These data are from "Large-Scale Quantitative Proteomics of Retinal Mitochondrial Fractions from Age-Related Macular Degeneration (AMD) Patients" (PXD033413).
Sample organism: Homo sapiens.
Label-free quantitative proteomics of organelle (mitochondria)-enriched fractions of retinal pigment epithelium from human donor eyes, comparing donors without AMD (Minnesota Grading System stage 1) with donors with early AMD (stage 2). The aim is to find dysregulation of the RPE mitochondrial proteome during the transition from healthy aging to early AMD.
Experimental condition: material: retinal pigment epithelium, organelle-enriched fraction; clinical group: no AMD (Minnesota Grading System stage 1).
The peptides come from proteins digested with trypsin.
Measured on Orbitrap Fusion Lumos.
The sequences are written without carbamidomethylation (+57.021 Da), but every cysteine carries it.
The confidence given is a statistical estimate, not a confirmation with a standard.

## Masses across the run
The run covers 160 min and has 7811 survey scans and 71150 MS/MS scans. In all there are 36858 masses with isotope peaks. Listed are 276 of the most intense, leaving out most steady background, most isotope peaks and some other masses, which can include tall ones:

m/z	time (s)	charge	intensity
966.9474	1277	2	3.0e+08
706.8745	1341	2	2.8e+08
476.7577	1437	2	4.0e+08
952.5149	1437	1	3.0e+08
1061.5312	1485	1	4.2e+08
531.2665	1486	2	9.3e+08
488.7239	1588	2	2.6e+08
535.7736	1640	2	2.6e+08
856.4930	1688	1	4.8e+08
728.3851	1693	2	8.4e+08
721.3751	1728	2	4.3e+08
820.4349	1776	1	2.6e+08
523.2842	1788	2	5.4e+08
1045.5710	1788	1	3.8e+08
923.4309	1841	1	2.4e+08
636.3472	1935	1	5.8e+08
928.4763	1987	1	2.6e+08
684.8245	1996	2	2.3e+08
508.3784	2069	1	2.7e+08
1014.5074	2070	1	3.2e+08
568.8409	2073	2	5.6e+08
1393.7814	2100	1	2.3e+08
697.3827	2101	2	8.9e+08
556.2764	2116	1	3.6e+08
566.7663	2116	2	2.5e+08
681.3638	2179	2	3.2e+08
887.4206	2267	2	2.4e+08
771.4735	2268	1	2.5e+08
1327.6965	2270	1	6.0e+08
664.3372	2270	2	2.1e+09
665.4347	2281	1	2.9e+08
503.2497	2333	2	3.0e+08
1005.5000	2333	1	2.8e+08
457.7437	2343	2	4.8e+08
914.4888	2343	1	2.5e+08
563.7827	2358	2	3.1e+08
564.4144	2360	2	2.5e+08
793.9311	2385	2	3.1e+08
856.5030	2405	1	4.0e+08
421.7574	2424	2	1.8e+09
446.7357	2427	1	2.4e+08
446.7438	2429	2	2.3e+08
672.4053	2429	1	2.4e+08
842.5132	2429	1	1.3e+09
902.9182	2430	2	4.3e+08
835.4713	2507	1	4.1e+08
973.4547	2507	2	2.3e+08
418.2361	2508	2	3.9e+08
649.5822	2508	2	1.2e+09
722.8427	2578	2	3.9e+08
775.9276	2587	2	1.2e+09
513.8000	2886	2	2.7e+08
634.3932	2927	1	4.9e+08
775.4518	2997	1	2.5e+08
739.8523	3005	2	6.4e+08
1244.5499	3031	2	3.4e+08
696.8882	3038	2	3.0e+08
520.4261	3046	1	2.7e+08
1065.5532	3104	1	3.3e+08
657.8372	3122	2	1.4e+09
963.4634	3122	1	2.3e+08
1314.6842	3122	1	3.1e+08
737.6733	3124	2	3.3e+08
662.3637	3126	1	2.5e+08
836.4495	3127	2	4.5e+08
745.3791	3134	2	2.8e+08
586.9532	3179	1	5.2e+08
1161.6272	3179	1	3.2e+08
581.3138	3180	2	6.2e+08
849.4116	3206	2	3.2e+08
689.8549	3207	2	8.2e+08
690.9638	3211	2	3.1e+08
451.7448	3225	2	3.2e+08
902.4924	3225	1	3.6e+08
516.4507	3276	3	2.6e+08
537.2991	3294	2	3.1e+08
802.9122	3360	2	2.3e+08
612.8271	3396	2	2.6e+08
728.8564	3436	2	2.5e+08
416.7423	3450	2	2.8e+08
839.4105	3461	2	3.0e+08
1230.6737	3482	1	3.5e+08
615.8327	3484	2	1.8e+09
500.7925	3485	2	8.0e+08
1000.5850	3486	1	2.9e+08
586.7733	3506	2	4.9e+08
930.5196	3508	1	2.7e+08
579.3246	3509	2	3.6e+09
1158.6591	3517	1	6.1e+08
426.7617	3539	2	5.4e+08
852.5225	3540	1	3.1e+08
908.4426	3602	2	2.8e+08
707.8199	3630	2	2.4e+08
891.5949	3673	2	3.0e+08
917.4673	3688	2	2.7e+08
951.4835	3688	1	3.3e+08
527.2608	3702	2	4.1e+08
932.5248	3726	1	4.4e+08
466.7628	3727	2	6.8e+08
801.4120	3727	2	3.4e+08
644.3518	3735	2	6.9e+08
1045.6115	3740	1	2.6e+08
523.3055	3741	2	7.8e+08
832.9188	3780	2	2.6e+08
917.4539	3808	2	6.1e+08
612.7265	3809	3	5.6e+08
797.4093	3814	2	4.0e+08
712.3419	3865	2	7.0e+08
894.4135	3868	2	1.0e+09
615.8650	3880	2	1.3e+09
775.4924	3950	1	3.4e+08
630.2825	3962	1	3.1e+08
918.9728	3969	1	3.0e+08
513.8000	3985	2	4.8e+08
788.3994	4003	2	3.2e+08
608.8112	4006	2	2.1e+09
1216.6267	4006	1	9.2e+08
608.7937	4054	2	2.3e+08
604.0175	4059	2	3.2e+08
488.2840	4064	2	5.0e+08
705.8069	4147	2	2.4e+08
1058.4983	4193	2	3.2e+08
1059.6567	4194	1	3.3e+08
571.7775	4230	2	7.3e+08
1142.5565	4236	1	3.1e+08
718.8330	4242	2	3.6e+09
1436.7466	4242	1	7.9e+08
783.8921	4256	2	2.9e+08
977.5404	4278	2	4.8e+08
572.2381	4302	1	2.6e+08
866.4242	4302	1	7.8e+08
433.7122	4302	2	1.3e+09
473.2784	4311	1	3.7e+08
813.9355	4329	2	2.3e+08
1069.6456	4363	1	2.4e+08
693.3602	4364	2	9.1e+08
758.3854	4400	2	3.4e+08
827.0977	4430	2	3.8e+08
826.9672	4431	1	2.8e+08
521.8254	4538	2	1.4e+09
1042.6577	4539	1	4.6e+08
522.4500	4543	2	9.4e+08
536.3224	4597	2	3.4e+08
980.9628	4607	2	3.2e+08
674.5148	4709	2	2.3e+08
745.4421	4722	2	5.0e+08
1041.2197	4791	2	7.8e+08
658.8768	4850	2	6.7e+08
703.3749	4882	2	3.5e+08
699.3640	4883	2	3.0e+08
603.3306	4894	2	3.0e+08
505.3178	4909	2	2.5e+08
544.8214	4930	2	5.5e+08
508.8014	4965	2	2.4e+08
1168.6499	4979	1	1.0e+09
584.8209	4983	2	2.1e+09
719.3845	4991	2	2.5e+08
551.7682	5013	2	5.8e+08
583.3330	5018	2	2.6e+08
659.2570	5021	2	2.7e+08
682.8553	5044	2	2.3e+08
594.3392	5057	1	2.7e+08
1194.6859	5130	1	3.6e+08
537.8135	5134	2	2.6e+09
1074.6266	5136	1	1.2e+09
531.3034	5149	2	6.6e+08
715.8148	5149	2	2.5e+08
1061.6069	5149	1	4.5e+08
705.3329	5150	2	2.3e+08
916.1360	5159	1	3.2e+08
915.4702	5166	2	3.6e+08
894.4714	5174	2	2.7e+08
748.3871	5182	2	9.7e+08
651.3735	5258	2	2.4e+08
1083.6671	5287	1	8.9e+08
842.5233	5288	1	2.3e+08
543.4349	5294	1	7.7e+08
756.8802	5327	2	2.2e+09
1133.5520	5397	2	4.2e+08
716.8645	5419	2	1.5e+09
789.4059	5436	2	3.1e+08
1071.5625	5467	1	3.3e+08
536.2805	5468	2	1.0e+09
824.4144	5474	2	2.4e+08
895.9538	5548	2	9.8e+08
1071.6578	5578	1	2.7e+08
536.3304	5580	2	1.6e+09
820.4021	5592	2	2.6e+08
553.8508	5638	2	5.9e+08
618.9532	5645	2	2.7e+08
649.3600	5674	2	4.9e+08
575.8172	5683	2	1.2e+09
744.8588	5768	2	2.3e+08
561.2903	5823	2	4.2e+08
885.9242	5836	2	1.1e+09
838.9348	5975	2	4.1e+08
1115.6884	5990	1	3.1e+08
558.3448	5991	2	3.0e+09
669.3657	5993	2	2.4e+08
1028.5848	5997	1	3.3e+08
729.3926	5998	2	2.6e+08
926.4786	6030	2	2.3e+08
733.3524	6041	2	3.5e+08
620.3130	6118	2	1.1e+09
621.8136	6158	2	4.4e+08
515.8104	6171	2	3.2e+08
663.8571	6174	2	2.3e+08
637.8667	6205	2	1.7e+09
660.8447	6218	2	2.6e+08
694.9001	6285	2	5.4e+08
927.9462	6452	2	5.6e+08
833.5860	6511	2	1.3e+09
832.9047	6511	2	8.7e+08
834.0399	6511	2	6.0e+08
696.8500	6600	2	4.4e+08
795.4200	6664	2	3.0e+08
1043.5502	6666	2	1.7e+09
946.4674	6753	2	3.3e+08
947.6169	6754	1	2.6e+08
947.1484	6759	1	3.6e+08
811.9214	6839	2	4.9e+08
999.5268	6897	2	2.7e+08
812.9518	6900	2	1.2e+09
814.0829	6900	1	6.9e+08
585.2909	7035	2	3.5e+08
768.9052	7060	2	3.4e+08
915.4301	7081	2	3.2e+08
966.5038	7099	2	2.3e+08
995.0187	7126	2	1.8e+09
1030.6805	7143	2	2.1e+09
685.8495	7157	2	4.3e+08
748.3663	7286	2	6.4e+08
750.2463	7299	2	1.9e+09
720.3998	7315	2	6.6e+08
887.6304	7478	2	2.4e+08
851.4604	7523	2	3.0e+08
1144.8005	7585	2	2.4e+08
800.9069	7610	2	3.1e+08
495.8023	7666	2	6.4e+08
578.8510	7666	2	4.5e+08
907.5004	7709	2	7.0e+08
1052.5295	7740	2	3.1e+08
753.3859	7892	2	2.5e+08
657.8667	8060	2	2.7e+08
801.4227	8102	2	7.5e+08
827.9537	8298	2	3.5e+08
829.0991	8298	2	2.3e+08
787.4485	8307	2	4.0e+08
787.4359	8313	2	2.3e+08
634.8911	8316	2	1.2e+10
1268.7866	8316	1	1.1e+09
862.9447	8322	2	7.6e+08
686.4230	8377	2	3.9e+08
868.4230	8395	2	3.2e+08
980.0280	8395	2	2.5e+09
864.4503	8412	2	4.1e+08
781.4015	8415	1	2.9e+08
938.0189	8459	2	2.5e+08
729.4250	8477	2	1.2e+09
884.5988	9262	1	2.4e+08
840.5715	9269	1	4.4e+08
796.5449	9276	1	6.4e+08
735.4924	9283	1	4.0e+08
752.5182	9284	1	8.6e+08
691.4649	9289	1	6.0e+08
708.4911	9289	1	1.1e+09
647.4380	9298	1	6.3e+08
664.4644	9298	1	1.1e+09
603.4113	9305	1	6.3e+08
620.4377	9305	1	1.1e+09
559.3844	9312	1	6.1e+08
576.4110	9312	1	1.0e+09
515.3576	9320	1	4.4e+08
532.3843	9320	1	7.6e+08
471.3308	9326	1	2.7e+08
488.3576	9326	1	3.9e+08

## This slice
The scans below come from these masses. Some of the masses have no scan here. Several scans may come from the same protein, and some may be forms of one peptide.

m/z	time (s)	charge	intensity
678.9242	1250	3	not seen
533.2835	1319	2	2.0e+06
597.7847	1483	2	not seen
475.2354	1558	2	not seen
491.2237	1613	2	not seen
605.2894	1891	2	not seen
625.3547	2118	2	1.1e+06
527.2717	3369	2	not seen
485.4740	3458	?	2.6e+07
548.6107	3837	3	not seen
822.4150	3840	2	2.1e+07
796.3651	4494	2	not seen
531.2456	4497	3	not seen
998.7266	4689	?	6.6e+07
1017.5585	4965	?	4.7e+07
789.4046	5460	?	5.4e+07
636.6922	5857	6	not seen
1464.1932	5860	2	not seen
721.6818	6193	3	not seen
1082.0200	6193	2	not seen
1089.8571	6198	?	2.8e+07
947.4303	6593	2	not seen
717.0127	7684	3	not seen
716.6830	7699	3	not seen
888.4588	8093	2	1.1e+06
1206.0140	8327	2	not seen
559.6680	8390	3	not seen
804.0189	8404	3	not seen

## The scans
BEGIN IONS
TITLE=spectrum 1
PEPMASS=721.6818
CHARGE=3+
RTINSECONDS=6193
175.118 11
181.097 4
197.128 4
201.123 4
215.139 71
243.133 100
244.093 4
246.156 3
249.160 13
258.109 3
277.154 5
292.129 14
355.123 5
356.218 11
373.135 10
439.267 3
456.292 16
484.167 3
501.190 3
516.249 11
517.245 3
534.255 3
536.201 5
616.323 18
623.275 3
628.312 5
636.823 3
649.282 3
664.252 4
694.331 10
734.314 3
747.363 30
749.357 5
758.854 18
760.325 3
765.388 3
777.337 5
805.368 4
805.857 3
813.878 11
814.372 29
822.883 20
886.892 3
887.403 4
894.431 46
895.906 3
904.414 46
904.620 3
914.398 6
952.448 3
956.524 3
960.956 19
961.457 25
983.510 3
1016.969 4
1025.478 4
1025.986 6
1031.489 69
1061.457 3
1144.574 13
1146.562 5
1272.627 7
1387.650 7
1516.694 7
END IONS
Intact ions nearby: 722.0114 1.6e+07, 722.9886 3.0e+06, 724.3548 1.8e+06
Explained peaks: y1 = 175.118, y2 = 246.156, y4 = 456.292, y5 = 616.323, y6 = 747.363, y7 = 894.431, y8 = 1031.489, y8²⁺ = 516.249, y9 = 1144.574, y10 = 1272.627, y10²⁺ = 636.823, y11 = 1387.650, y11²⁺ = 694.331, y12 = 1516.694, y12²⁺ = 758.854, y13²⁺ = 822.883, y14²⁺ = 904.414, y15²⁺ = 960.956, y16²⁺ = 1025.478, b2 = 243.133, b3 = 356.218, y4-NH3 = 439.267, y10-NH3²⁺ = 628.312, y13-H2O²⁺ = 813.878, y13-NH3²⁺ = 814.372, y14-NH3²⁺ = 895.906, y15-NH3²⁺ = 952.448, y16-NH3²⁺ = 1016.969, a2 = 215.139, int. DQ = 244.093, int. IY-CO = 249.160, int. QE = 258.109, int. IY = 277.154, int. YQ = 292.129, int. QED-H2O = 355.123, int. QED = 373.135, int. QEDQ = 501.190, int. EIYQ = 534.255, int. YQED = 536.201, y15²⁺ 13C = 961.457, y16²⁺ 13C = 1025.986
Interpretation: LEIYQEDQIHFMCPLAR - 99%

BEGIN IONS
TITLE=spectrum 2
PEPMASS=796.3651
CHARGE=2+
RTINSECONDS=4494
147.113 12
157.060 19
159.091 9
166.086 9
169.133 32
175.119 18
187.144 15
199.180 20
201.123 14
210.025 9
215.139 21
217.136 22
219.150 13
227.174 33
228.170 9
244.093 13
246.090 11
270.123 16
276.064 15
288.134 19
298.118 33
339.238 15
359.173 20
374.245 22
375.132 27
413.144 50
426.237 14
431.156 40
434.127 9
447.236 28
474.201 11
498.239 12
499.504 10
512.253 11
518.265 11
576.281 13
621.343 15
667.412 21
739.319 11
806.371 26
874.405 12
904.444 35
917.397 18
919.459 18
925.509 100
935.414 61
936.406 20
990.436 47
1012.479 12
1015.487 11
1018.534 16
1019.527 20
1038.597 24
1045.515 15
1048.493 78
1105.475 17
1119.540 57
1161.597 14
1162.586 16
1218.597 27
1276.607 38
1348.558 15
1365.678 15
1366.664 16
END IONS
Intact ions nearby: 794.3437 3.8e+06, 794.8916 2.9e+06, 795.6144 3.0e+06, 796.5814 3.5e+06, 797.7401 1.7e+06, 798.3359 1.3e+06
Explained peaks: y1 = 147.113, y3 = 447.236, y4 = 576.281, y6 = 806.371, y7 = 935.414, y8 = 1048.493, y9 = 1161.597, y10 = 1276.607, b3 = 431.156, y7-H2O = 917.397, b2-H2O = 298.118, b3-H2O = 413.144, a2 = 288.134, imm(W) = 159.091
Interpretation: EWDILETEEHYK - 99%
Apparently also in the isolation window: LMNEDPMYSMYAK (2+), giving b3 = 359.173, y4 = 512.253, y9 = 1105.475, y11 = 1348.558

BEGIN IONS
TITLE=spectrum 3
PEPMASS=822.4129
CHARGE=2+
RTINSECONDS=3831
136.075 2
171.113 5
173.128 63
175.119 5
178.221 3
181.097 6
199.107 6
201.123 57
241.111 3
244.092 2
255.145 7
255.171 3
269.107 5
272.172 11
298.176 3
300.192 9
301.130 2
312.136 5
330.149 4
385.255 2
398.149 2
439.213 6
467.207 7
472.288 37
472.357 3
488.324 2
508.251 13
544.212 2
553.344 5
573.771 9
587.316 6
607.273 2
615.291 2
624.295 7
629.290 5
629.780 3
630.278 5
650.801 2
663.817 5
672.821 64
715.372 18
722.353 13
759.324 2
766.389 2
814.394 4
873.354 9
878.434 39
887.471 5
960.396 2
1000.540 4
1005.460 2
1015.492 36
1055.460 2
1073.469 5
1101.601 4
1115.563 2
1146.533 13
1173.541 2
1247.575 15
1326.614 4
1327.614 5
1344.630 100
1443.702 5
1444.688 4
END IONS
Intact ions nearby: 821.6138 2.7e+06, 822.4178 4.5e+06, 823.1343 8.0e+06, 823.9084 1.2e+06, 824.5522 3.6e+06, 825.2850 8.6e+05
Explained peaks: y1 = 175.119, y2 = 272.172, y3 = 385.255, y4 = 472.288, y5 = 587.316, y6 = 715.372, y7 = 878.434, y8 = 1015.492, y8²⁺ = 508.251, y9 = 1146.533, y9²⁺ = 573.771, y10 = 1247.575, y10²⁺ = 624.295, y11 = 1344.630, y11²⁺ = 672.821, y12 = 1443.702, y12²⁺ = 722.353, b2 = 201.123, b3 = 300.192, b7 = 766.389, y2-NH3 = 255.145, y10-H2O²⁺ = 615.291, y11-H2O = 1326.614, y11-NH3 = 1327.614, y11-H2O²⁺ = 663.817, a2 = 173.128, int. PT-CO = 171.113, int. PT-H2O = 181.097, int. PT = 199.107, int. MH-CO = 241.111, int. QD = 244.092, int. MH = 269.107, int. VPT = 298.176, int. HY = 301.130, int. PTM-H2O = 312.136, int. PTM = 330.149, int. PTMH = 467.207, int. HYQD = 544.212, imm(Y) = 136.075
Interpretation: SIVPTMHYQDSLPR - 99%

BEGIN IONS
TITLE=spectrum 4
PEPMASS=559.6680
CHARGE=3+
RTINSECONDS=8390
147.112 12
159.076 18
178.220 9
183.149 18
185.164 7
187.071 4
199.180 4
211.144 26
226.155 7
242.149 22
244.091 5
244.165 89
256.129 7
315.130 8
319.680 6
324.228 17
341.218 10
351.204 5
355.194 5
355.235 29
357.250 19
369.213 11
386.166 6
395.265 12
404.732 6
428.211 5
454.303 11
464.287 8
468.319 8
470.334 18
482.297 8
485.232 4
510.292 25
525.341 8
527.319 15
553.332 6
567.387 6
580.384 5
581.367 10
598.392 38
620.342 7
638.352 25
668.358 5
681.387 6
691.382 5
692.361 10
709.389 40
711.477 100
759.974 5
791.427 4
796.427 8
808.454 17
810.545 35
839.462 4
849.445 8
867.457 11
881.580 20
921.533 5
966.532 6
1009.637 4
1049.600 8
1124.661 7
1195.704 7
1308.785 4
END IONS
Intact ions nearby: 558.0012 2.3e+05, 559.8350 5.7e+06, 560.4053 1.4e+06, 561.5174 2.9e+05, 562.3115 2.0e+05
Explained peaks: y1 = 147.112, y2 = 244.165, y3 = 357.250, y4 = 470.334, y5 = 598.392, y6 = 711.477, y7 = 810.545, y8 = 881.580, y9 = 1009.637, y10 = 1124.661, y11 = 1195.704, y12 = 1308.785, y14²⁺ = 759.974, b2 = 159.076, b3 = 256.129, b4 = 369.213, b5 = 482.297, b6 = 553.332, b7 = 668.358, b8 = 796.427, b9 = 867.457, b10 = 966.532, y2-H2O = 226.155, y5-NH3 = 581.367, b4-H2O = 351.204, b5-H2O = 464.287, b9-H2O = 849.445, a4 = 341.218, a5 = 454.303, a6 = 525.341, a9 = 839.462, int. PL-CO = 183.149, int. AD = 187.071, int. PL = 211.144, int. LQ = 242.149, int. DQ = 244.091, int. ADQ = 315.130, int. PLI = 324.228, int. LQL = 355.235, int. ADQA = 386.166, int. APLI = 395.265, int. IADQ = 428.211, int. LQLL = 468.319, int. PLIAD = 510.292, int. PLIADQ = 638.352
Interpretation: SAPLIADQAVLQLLPK - 99%

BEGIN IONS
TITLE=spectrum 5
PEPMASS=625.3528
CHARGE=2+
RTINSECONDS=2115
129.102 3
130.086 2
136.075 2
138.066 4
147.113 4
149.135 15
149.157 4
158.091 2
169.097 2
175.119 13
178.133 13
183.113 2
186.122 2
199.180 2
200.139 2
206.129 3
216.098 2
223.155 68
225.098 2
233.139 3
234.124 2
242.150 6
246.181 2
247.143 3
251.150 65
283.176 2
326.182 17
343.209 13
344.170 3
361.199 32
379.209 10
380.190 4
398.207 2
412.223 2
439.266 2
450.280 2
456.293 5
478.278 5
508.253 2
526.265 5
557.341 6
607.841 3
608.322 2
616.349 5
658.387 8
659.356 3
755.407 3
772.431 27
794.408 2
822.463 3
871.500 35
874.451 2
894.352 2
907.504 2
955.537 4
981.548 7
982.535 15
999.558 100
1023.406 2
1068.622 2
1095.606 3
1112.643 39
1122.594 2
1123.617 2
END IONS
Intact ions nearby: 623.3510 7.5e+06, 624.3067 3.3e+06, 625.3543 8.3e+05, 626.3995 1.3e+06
Explained peaks: y1 = 175.119, y3 = 343.209, y4 = 456.293, y5 = 557.341, y6 = 658.387, y7 = 772.431, y8 = 871.500, y9 = 999.558, y10 = 1112.643, b2 = 251.150, b3 = 379.209, b4 = 478.278, b7 = 794.408, b8 = 907.504, y1-NH3 = 158.091, y3-NH3 = 326.182, y4-NH3 = 439.266, y7-NH3 = 755.407, y9-H2O = 981.548, y9-NH3 = 982.535, y10-NH3 = 1095.606, b2-H2O = 233.139, b3-H2O = 361.199, a2 = 223.155, a4 = 450.280, precursor-H2O²⁺ = 616.349, int. PA = 169.097, int. NT = 216.098, int. LQ = 242.150
Interpretation: HLQVNTTLPAR - 99%

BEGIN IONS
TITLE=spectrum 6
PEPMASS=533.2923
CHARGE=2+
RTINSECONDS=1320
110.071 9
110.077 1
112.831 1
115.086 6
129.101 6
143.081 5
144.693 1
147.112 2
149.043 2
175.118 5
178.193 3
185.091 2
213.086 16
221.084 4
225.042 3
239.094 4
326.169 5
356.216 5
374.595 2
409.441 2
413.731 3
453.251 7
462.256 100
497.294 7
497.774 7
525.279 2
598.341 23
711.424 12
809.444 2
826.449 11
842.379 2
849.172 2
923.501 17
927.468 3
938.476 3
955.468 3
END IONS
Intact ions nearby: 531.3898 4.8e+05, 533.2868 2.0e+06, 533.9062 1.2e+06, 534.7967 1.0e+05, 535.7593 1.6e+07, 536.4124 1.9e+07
Explained peaks: y1 = 175.118, y4 = 497.294, y5 = 598.341, y6 = 711.424, y6²⁺ = 356.216, y7 = 826.449, y7²⁺ = 413.731, y8 = 923.501, y8²⁺ = 462.256, y9²⁺ = 497.774, b2 = 143.081, y8-H2O²⁺ = 453.251, a2 = 115.086, int. PD-CO = 185.091, int. PD = 213.086, int. PDI = 326.169, imm(H) = 110.071
Interpretation: AAPDITGHKR - 99%

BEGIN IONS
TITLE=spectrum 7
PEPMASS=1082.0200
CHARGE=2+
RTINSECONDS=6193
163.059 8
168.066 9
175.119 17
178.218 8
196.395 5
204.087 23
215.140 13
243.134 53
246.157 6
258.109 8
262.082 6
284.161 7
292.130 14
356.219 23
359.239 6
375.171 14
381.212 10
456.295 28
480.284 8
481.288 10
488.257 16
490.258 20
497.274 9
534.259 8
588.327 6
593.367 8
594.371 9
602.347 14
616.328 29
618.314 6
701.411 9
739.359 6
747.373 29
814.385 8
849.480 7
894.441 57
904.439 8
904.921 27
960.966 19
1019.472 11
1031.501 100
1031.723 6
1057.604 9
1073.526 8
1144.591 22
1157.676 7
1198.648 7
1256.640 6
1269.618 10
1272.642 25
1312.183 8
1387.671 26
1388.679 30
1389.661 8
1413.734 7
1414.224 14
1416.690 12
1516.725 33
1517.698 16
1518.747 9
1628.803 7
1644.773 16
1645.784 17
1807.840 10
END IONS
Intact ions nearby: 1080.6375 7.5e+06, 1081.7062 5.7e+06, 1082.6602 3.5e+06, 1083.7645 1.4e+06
The same neutral mass as scan 1, in a different charge state and at about the same time. The peaks in common include scan 1's y6, y7, y8, y9, y10, y11, y12 and y15²⁺.
Explained peaks: y1 = 175.119, y2 = 246.157, y3 = 359.239, y4 = 456.295, y5 = 616.328, y6 = 747.373, y7 = 894.441, y8 = 1031.501, y9 = 1144.591, y10 = 1272.642, y11 = 1387.671, y12 = 1516.725, y13 = 1644.773, y14 = 1807.840, y15²⁺ = 960.966, b2 = 243.134, b3 = 356.219, b8 = 1019.472, b10 = 1269.618, b11 = 1416.690, y13-NH3²⁺ = 814.385, a2 = 215.140, precursor-NH3²⁺ = 1073.526, int. QE = 258.109, int. YQ = 292.130, int. EIYQ = 534.259, y11 13C = 1388.679, y13 13C = 1645.784
Interpretation: LEIYQEDQIHFMCPLAR - 99%

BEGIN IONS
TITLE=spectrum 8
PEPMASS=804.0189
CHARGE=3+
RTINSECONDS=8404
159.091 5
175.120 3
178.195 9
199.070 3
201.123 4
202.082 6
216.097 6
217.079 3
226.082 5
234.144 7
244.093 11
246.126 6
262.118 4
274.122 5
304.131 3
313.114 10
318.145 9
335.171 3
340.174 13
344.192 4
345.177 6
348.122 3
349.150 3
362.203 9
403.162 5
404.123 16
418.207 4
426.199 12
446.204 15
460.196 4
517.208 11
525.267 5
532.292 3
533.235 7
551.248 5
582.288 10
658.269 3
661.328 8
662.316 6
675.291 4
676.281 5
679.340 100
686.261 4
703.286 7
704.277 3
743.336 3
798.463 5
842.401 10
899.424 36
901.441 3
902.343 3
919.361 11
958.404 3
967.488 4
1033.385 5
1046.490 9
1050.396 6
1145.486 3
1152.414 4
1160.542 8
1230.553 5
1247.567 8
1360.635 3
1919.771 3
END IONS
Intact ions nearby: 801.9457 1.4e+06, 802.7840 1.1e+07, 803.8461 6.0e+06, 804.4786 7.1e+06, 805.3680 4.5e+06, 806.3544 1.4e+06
Explained peaks: y2 = 234.144, y3 = 362.203, y4 = 525.267, y5 = 582.288, y6 = 679.340, y6²⁺ = 340.174, y7 = 842.401, y8 = 899.424, y9 = 1046.490, y10 = 1160.542, y11 = 1247.567, b2 = 244.093, b3 = 404.123, b4 = 517.208, b5 = 703.286, b7 = 919.361, b8 = 1050.396, y3-H2O = 344.192, y3-NH3 = 345.177, y6-H2O = 661.328, y6-NH3 = 662.316, b2-H2O = 226.082, b5-NH3 = 686.261, b7-NH3 = 902.343, a2 = 216.097, a5 = 675.291, int. LS = 201.123, int. SN = 202.082, int. CL-CO = 246.126, int. NF = 262.118, int. CL = 274.122, int. GYP = 318.145, int. TDM = 348.122, int. SNF = 349.150, int. ECL = 403.162, int. MLSN = 446.204, int. PGYQS = 533.235, imm(W) = 159.091
Interpretation: NECLWTDMLSNFGYPGYQSK - 99%

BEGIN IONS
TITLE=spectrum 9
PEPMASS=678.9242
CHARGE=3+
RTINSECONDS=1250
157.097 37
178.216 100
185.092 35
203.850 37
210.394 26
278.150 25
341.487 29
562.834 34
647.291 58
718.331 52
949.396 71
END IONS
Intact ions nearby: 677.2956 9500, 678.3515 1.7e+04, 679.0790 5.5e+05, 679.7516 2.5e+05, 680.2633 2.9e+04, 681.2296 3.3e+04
Explained peaks: y6 = 647.291, y7 = 718.331, y9 = 949.396, b2 = 185.092, a2 = 157.097
Interpretation: SPSDCCHNQCAAGCTGPR - 60% or anything else - 40%

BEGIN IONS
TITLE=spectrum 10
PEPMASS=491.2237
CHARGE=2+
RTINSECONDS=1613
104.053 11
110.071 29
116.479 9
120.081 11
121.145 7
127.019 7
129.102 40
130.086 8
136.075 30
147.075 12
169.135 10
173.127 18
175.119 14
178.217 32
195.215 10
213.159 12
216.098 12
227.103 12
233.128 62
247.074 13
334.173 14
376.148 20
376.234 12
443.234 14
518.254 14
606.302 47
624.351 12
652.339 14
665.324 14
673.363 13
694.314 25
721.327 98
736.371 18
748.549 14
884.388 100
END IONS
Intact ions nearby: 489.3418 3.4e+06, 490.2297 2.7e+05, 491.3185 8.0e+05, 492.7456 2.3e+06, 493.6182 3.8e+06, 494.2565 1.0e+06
Explained peaks: y1 = 175.119, y4 = 443.234, y5 = 606.302, y6 = 721.327, y7 = 884.388, b3 = 376.148, a2 = 233.128, imm(Y) = 136.075
Interpretation: PYDYNGPR - 99%

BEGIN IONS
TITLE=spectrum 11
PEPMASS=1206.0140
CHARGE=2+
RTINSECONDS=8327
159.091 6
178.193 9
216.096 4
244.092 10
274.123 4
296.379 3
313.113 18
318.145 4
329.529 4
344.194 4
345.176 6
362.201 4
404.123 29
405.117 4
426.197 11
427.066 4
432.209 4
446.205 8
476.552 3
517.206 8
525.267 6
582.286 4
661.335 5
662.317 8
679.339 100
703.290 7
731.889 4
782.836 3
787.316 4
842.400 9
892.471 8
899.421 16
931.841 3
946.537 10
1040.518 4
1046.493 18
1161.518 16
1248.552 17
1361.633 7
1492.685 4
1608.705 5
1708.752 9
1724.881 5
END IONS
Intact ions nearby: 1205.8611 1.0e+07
Compared with scan 8, this peptide measures about 0.98 Da heavier. The peaks in common include that scan's b5, y3, y4, y5, y6, y7, y8 and y9. Moved by the same mass: scan 8's y10 to 1161.518, y11 to 1248.552.
Explained peaks: y3 = 362.201, y4 = 525.267, y5 = 582.286, y6 = 679.339, y7 = 842.400, y8 = 899.421, y9 = 1046.493, y10 = 1161.518, y11 = 1248.552, y12 = 1361.633, y13 = 1492.685, y15 = 1708.752, b2 = 244.092, b3 = 404.123, b4 = 517.206, b5 = 703.290, y3-H2O = 344.194, y3-NH3 = 345.176, y6-H2O = 661.335, y6-NH3 = 662.317, b6-NH3 = 787.316, a2 = 216.096, int. CL = 274.123, int. GYP = 318.145, int. PGYQ = 446.205, imm(W) = 159.091
Interpretation: NECLWTDMLSN(deam)FGYPGYQSK - 99%

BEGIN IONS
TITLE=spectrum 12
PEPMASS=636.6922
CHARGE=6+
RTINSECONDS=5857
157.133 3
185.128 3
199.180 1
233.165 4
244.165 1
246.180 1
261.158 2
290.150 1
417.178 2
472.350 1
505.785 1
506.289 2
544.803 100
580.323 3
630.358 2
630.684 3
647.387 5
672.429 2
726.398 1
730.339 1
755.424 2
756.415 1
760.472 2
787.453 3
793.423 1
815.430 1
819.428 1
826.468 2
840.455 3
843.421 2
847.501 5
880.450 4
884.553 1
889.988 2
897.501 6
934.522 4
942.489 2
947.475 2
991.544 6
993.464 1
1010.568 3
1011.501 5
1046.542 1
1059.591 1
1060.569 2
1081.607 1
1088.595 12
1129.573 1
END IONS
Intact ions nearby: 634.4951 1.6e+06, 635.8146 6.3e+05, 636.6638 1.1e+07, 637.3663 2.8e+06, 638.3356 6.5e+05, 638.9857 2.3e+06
Explained peaks: nothing assigned
Interpretation: unassigned

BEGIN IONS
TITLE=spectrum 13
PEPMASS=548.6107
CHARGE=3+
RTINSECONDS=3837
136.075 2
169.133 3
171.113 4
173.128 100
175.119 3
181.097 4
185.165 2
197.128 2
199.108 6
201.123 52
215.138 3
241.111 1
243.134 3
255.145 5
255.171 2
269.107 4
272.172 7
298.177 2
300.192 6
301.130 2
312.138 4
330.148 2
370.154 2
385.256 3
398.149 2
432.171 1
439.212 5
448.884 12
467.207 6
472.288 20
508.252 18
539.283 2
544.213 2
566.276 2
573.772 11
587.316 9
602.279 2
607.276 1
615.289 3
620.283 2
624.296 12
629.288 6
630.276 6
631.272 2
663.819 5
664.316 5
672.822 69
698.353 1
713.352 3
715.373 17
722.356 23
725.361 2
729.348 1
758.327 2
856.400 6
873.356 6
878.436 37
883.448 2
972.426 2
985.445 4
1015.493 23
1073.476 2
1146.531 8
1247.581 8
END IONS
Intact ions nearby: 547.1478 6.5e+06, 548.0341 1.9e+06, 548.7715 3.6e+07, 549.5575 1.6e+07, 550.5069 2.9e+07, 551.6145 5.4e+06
Same neutral mass as scan 3, at another charge and at about the same time. Recurring here: scan 3's y8, y8²⁺, y9, y9²⁺, y10, y10²⁺, y11²⁺ and y12²⁺.
Explained peaks: y1 = 175.119, y2 = 272.172, y3 = 385.256, y4 = 472.288, y5 = 587.316, y6 = 715.373, y7 = 878.436, y8 = 1015.493, y8²⁺ = 508.252, y9 = 1146.531, y9²⁺ = 573.772, y10 = 1247.581, y10²⁺ = 624.296, y11²⁺ = 672.822, y11³⁺ = 448.884, y12²⁺ = 722.356, b2 = 201.123, b3 = 300.192, y2-NH3 = 255.145, y6-NH3 = 698.353, y10-H2O²⁺ = 615.289, y11-H2O²⁺ = 663.819, y12-H2O²⁺ = 713.352, a2 = 173.128, int. VP-CO = 169.133, int. PT-CO = 171.113, int. PT-H2O = 181.097, int. VP = 197.128, int. PT = 199.108, int. MH-CO = 241.111, int. MH = 269.107, int. VPT = 298.177, int. HY = 301.130, int. PTM-H2O = 312.138, int. PTM = 330.148, int. TMH = 370.154, int. MHY = 432.171, int. PTMH = 467.207, int. HYQD = 544.213, int. PTMHYQ = 758.327, imm(Y) = 136.075, y11-H2O²⁺ 13C = 664.316
Interpretation: SIVPTMHYQDSLPR - 99%

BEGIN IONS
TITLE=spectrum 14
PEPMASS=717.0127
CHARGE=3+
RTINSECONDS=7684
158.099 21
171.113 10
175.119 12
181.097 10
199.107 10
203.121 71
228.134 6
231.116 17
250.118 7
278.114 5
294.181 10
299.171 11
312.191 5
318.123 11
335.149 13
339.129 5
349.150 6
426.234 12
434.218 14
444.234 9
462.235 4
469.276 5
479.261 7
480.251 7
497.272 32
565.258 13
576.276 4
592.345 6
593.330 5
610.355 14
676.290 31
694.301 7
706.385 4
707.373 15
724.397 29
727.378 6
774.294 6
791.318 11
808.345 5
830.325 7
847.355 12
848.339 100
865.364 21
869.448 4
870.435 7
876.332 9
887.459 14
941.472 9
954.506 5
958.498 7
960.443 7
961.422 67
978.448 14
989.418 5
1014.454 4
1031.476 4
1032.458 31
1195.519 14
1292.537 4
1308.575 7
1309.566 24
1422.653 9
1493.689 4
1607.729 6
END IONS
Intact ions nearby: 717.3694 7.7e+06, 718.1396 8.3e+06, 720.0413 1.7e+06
Explained peaks: nothing assigned
Interpretation: unknown

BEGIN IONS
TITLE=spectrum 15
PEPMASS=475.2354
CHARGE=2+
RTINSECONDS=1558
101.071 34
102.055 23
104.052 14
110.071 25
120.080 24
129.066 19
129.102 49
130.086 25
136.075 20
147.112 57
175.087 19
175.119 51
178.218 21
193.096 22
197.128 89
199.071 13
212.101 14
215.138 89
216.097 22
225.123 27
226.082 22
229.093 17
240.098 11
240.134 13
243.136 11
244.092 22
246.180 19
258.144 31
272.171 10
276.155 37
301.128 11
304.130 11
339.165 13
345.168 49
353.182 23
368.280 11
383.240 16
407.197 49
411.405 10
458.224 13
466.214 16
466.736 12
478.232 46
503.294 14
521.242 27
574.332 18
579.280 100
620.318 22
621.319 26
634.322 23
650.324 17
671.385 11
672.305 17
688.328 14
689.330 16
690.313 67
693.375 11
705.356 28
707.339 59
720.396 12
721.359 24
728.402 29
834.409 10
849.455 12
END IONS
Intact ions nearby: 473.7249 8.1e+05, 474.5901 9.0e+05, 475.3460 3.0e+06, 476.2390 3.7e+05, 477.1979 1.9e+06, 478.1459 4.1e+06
Explained peaks: y1 = 147.112, y2 = 276.155, y3 = 407.197, y4 = 478.232, y5 = 579.280, y6 = 707.339, b2 = 243.136, y1-H2O = 129.102, y1-NH3 = 130.086, y2-H2O = 258.144, y6-H2O = 689.330, y6-NH3 = 690.313, y6-H2O²⁺ = 345.168, b2-H2O = 225.123, b3-H2O = 353.182, a1 = 102.055, a2 = 215.138, int. TAM = 304.130, imm(Q) = 101.071, imm(M) = 104.052
Interpretation: ELQTAMEK - 99%

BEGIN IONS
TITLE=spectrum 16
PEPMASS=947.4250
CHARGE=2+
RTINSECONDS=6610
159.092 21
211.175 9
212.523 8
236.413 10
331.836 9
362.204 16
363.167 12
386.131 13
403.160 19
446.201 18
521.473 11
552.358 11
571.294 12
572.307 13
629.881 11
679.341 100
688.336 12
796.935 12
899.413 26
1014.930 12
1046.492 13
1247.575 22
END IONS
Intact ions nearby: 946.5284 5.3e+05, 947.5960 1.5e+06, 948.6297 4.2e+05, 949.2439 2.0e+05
Against scan 8, this peptide measures about 516.20 Da lighter. Shared peaks include that scan's y3, y6, y9 and y11. Shifted by that mass: scan 8's b7 to 403.160 (b3 here).
Explained peaks: y3 = 362.204, y6 = 679.341, y9 = 1046.492, y11 = 1247.575, b3 = 403.160, int. PGYQ = 446.201, imm(W) = 159.092
Interpretation: WTDMLSNFGYPGYQSK - 90%

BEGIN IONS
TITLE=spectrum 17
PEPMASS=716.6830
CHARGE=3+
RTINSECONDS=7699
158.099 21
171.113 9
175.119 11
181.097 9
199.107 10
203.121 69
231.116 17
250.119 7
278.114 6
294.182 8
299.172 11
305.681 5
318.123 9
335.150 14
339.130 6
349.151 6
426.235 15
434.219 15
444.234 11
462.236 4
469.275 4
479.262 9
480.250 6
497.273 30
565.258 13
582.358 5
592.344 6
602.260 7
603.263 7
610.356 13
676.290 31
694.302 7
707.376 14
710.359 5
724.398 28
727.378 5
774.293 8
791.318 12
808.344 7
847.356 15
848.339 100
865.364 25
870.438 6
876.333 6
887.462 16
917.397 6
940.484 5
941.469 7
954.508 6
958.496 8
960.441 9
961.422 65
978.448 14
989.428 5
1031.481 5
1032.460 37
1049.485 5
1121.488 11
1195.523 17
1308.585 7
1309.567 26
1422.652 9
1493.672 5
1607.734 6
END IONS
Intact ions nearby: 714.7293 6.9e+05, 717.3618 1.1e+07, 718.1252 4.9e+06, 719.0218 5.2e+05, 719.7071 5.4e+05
Explained peaks: nothing assigned
Interpretation: no confident match

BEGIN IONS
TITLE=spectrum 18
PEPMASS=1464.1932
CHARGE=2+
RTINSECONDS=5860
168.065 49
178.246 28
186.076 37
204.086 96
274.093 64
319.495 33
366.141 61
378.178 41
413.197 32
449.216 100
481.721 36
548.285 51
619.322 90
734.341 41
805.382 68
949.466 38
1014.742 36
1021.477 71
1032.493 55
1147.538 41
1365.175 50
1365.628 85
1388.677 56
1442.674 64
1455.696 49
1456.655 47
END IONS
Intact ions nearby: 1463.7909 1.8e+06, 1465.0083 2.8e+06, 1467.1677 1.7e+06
Explained peaks: y3 = 378.178, y4 = 449.216, y5 = 548.285, y6 = 619.322, y7 = 734.341, y8 = 805.382, y11 = 1147.538, y13 = 1388.677, b10 = 1021.477
Interpretation: TPGAVNACHLSCSALLQDNIADAVACAK - 90%

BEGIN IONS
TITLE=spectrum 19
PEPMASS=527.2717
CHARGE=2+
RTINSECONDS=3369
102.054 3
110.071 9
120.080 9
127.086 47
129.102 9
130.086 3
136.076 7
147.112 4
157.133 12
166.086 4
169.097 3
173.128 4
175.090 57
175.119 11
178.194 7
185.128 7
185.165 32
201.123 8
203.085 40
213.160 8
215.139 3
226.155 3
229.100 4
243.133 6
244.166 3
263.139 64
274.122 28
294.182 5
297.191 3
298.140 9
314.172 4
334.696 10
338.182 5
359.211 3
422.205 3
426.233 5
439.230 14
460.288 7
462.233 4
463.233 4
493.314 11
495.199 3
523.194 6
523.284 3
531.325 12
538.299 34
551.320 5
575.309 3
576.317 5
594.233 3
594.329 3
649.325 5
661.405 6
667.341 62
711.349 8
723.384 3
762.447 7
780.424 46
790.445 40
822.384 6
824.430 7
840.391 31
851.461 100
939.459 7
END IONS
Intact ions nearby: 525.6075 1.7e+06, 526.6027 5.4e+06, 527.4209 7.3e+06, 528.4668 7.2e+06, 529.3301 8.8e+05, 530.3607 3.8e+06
Explained peaks: y1 = 147.112, y2 = 294.182, y5 = 551.320, y6 = 711.349, y7 = 840.391, y8 = 939.459, b2 = 213.160, y1-H2O = 129.102, y1-NH3 = 130.086, y7-H2O = 822.384, a2 = 185.165, imm(E) = 102.054, imm(F) = 120.080
Interpretation: LVECGSLFK picked at isotope +1 - 85% or anything else - 15%

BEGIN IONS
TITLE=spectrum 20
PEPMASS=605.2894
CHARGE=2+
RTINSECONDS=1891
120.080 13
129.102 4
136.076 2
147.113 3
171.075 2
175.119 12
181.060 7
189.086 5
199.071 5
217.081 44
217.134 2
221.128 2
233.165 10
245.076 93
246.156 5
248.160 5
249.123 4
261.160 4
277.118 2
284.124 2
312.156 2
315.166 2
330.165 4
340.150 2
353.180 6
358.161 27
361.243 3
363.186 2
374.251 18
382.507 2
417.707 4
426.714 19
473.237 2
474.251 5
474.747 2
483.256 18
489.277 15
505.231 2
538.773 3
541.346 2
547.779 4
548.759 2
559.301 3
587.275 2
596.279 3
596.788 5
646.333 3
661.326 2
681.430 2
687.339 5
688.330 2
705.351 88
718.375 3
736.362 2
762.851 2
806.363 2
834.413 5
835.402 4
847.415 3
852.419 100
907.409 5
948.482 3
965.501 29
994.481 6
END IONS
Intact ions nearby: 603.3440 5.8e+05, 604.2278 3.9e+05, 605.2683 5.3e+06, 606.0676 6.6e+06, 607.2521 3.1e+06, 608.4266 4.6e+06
Explained peaks: y1 = 175.119, y2 = 246.156, y3 = 374.251, y4 = 489.277, y6 = 705.351, y6²⁺ = 353.180, y7 = 852.419, y7²⁺ = 426.714, y8 = 965.501, y8²⁺ = 483.256, y9²⁺ = 547.779, b2 = 245.076, b3 = 358.161, b4 = 505.231, y5-NH3 = 587.275, y6-H2O = 687.339, y6-NH3 = 688.330, y7-H2O = 834.413, y7-NH3 = 835.402, y7-H2O²⁺ = 417.707, y8-NH3 = 948.482, y8-H2O²⁺ = 474.251, y8-NH3²⁺ = 474.747, y9-H2O²⁺ = 538.773, b3-H2O = 340.150, a2 = 217.081, a3 = 330.165, precursor-H2O²⁺ = 596.279, int. FT-CO = 221.128, int. LF-CO = 233.165, int. FT = 249.123, int. LF = 261.160, int. DKA = 315.166, imm(F) = 120.080
Interpretation: DELFTDDKAR - 99%
Apparently also in the isolation window: SEFEQNLSEK (2+), giving y1 = 147.113, y3 = 363.186, y6 = 718.375, y7 = 847.415, y8 = 994.481

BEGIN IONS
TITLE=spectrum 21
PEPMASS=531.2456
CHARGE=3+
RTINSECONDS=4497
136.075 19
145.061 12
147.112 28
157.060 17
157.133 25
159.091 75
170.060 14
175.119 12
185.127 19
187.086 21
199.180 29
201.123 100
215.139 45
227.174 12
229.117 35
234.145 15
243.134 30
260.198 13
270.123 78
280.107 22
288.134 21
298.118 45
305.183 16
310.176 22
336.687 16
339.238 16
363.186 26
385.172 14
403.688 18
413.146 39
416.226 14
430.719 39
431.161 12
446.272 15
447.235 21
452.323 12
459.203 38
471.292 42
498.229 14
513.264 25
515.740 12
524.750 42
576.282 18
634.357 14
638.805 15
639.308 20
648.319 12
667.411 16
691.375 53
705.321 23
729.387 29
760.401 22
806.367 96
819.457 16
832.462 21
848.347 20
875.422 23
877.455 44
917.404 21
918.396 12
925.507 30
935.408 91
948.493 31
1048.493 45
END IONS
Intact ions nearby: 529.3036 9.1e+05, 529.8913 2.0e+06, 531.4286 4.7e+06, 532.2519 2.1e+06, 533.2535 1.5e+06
The same neutral mass as scan 2, at another charge and at about the same time. Recurring here: that scan's b3, y1, y3, y4, y6, y7 and y8.
Explained peaks: y1 = 147.112, y2 = 310.176, y3 = 447.235, y4 = 576.282, y5 = 705.321, y6 = 806.367, y6²⁺ = 403.688, y7 = 935.408, y8 = 1048.493, y8²⁺ = 524.750, y10²⁺ = 638.805, b3 = 431.161, y7-H2O = 917.404, y7-H2O²⁺ = 459.203, y8-H2O²⁺ = 515.740, b2-H2O = 298.118, b3-H2O = 413.146, b5-H2O = 639.308, a2 = 288.134, int. IL-CO = 199.180, int. DI-CO = 201.123, int. LE-CO = 215.139, int. IL = 227.174, int. DI = 229.117, int. LE = 243.134, imm(Y) = 136.075, imm(W) = 159.091
Interpretation: EWDILETEEHYK - 99%

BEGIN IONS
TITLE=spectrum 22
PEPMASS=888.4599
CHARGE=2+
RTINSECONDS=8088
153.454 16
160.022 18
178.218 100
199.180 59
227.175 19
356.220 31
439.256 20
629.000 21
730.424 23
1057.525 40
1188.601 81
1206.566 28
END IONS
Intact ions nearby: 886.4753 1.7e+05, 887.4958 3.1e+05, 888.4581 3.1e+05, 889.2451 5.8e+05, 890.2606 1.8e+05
Explained peaks: y6 = 730.424, y10 = 1188.601, b2 = 227.175, b3 = 356.220, b4-H2O = 439.256, a2 = 199.180
Interpretation: IIETMPMTEKVEELL - 90%

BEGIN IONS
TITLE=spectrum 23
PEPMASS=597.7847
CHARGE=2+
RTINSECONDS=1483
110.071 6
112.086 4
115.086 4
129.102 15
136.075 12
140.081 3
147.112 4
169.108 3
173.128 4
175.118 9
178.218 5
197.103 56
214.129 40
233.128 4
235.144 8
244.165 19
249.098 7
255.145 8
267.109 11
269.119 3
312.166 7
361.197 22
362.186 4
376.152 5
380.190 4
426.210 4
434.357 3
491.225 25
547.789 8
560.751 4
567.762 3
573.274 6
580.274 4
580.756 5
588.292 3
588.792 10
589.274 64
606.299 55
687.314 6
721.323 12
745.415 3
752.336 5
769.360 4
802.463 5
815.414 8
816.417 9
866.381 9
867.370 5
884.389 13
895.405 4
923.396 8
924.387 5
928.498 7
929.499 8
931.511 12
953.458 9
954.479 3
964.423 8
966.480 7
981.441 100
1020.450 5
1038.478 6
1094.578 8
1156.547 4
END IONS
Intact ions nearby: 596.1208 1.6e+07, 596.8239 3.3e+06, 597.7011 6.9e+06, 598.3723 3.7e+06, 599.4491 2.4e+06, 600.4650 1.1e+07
Relative to scan 10, this peptide measures about 213.12 Da heavier. Recurring here: scan 10's y1, y5, y6 and y7. Shifted by that mass: scan 10's b3 to 589.274 (b5 here).
Explained peaks: y1 = 175.118, y5 = 606.299, y6 = 721.323, y7 = 884.389, y8 = 981.441, y8²⁺ = 491.225, b2 = 214.129, b5 = 589.274, b6 = 752.336, b7 = 866.381, b8 = 923.396, b9 = 1020.450, y2-NH3 = 255.145, y3-NH3 = 312.166, y4-NH3 = 426.210, y7-NH3 = 867.370, y8-NH3 = 964.423, b2-NH3 = 197.103, a8 = 895.405, int. PYD = 376.152, imm(R-NH3) = 112.086, imm(Y) = 136.075
Interpretation: GRPYDYNGPR - 99%

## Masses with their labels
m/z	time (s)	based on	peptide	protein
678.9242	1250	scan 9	SPSDCCHNQCAAGCTGPR (uncertain)	EGFR, if the peptide is right
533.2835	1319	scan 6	AAPDITGHKR	NPTN
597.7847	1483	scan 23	GRPYDYNGPR	PDIA4
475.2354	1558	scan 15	ELQTAMEK	MPP2
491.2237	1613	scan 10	PYDYNGPR	PDIA4
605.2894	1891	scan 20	DELFTDDKAR	CPT2
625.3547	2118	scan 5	HLQVNTTLPAR	RGR
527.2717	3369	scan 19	LVECGSLFK picked at isotope +1	PLXNB2
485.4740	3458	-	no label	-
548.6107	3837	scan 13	SIVPTMHYQDSLPR	CPT2
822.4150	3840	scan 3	SIVPTMHYQDSLPR	CPT2
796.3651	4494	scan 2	EWDILETEEHYK	MFSD8
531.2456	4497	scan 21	EWDILETEEHYK	MFSD8
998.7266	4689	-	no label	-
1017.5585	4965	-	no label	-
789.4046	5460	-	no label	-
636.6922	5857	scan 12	no label	-
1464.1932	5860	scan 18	TPGAVNACHLSCSALLQDNIADAVACAK	LYZ
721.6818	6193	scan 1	LEIYQEDQIHFMCPLAR	TEX264
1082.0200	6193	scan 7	LEIYQEDQIHFMCPLAR	TEX264
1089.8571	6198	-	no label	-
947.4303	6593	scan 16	WTDMLSNFGYPGYQSK	TIMP3
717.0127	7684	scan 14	no label	-
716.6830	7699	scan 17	no label	-
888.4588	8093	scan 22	IIETMPMTEKVEELL	ACBD5
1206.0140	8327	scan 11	NECLWTDMLSN(deam)FGYPGYQSK	TIMP3
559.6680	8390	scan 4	SAPLIADQAVLQLLPK	NCEH1
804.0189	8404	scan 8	NECLWTDMLSNFGYPGYQSK	TIMP3

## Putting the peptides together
- Scans 3, 13 and 20: 2 peptides of Carnitine O-palmitoyltransferase 2, mitochondrial (CPT2, P23786). These scans cover residues 38-51 and 232-241 of its 658 residues.
- Scans 8, 11 and 16: 2 peptides of Metalloproteinase inhibitor 3 (TIMP3, P35625). These scans cover residues 161-180 of its 211 residues.
- Scans 10 and 23: 2 peptides of Protein disulfide-isomerase A4 (PDIA4, P13667). These scans cover residues 261-270 of its 645 residues.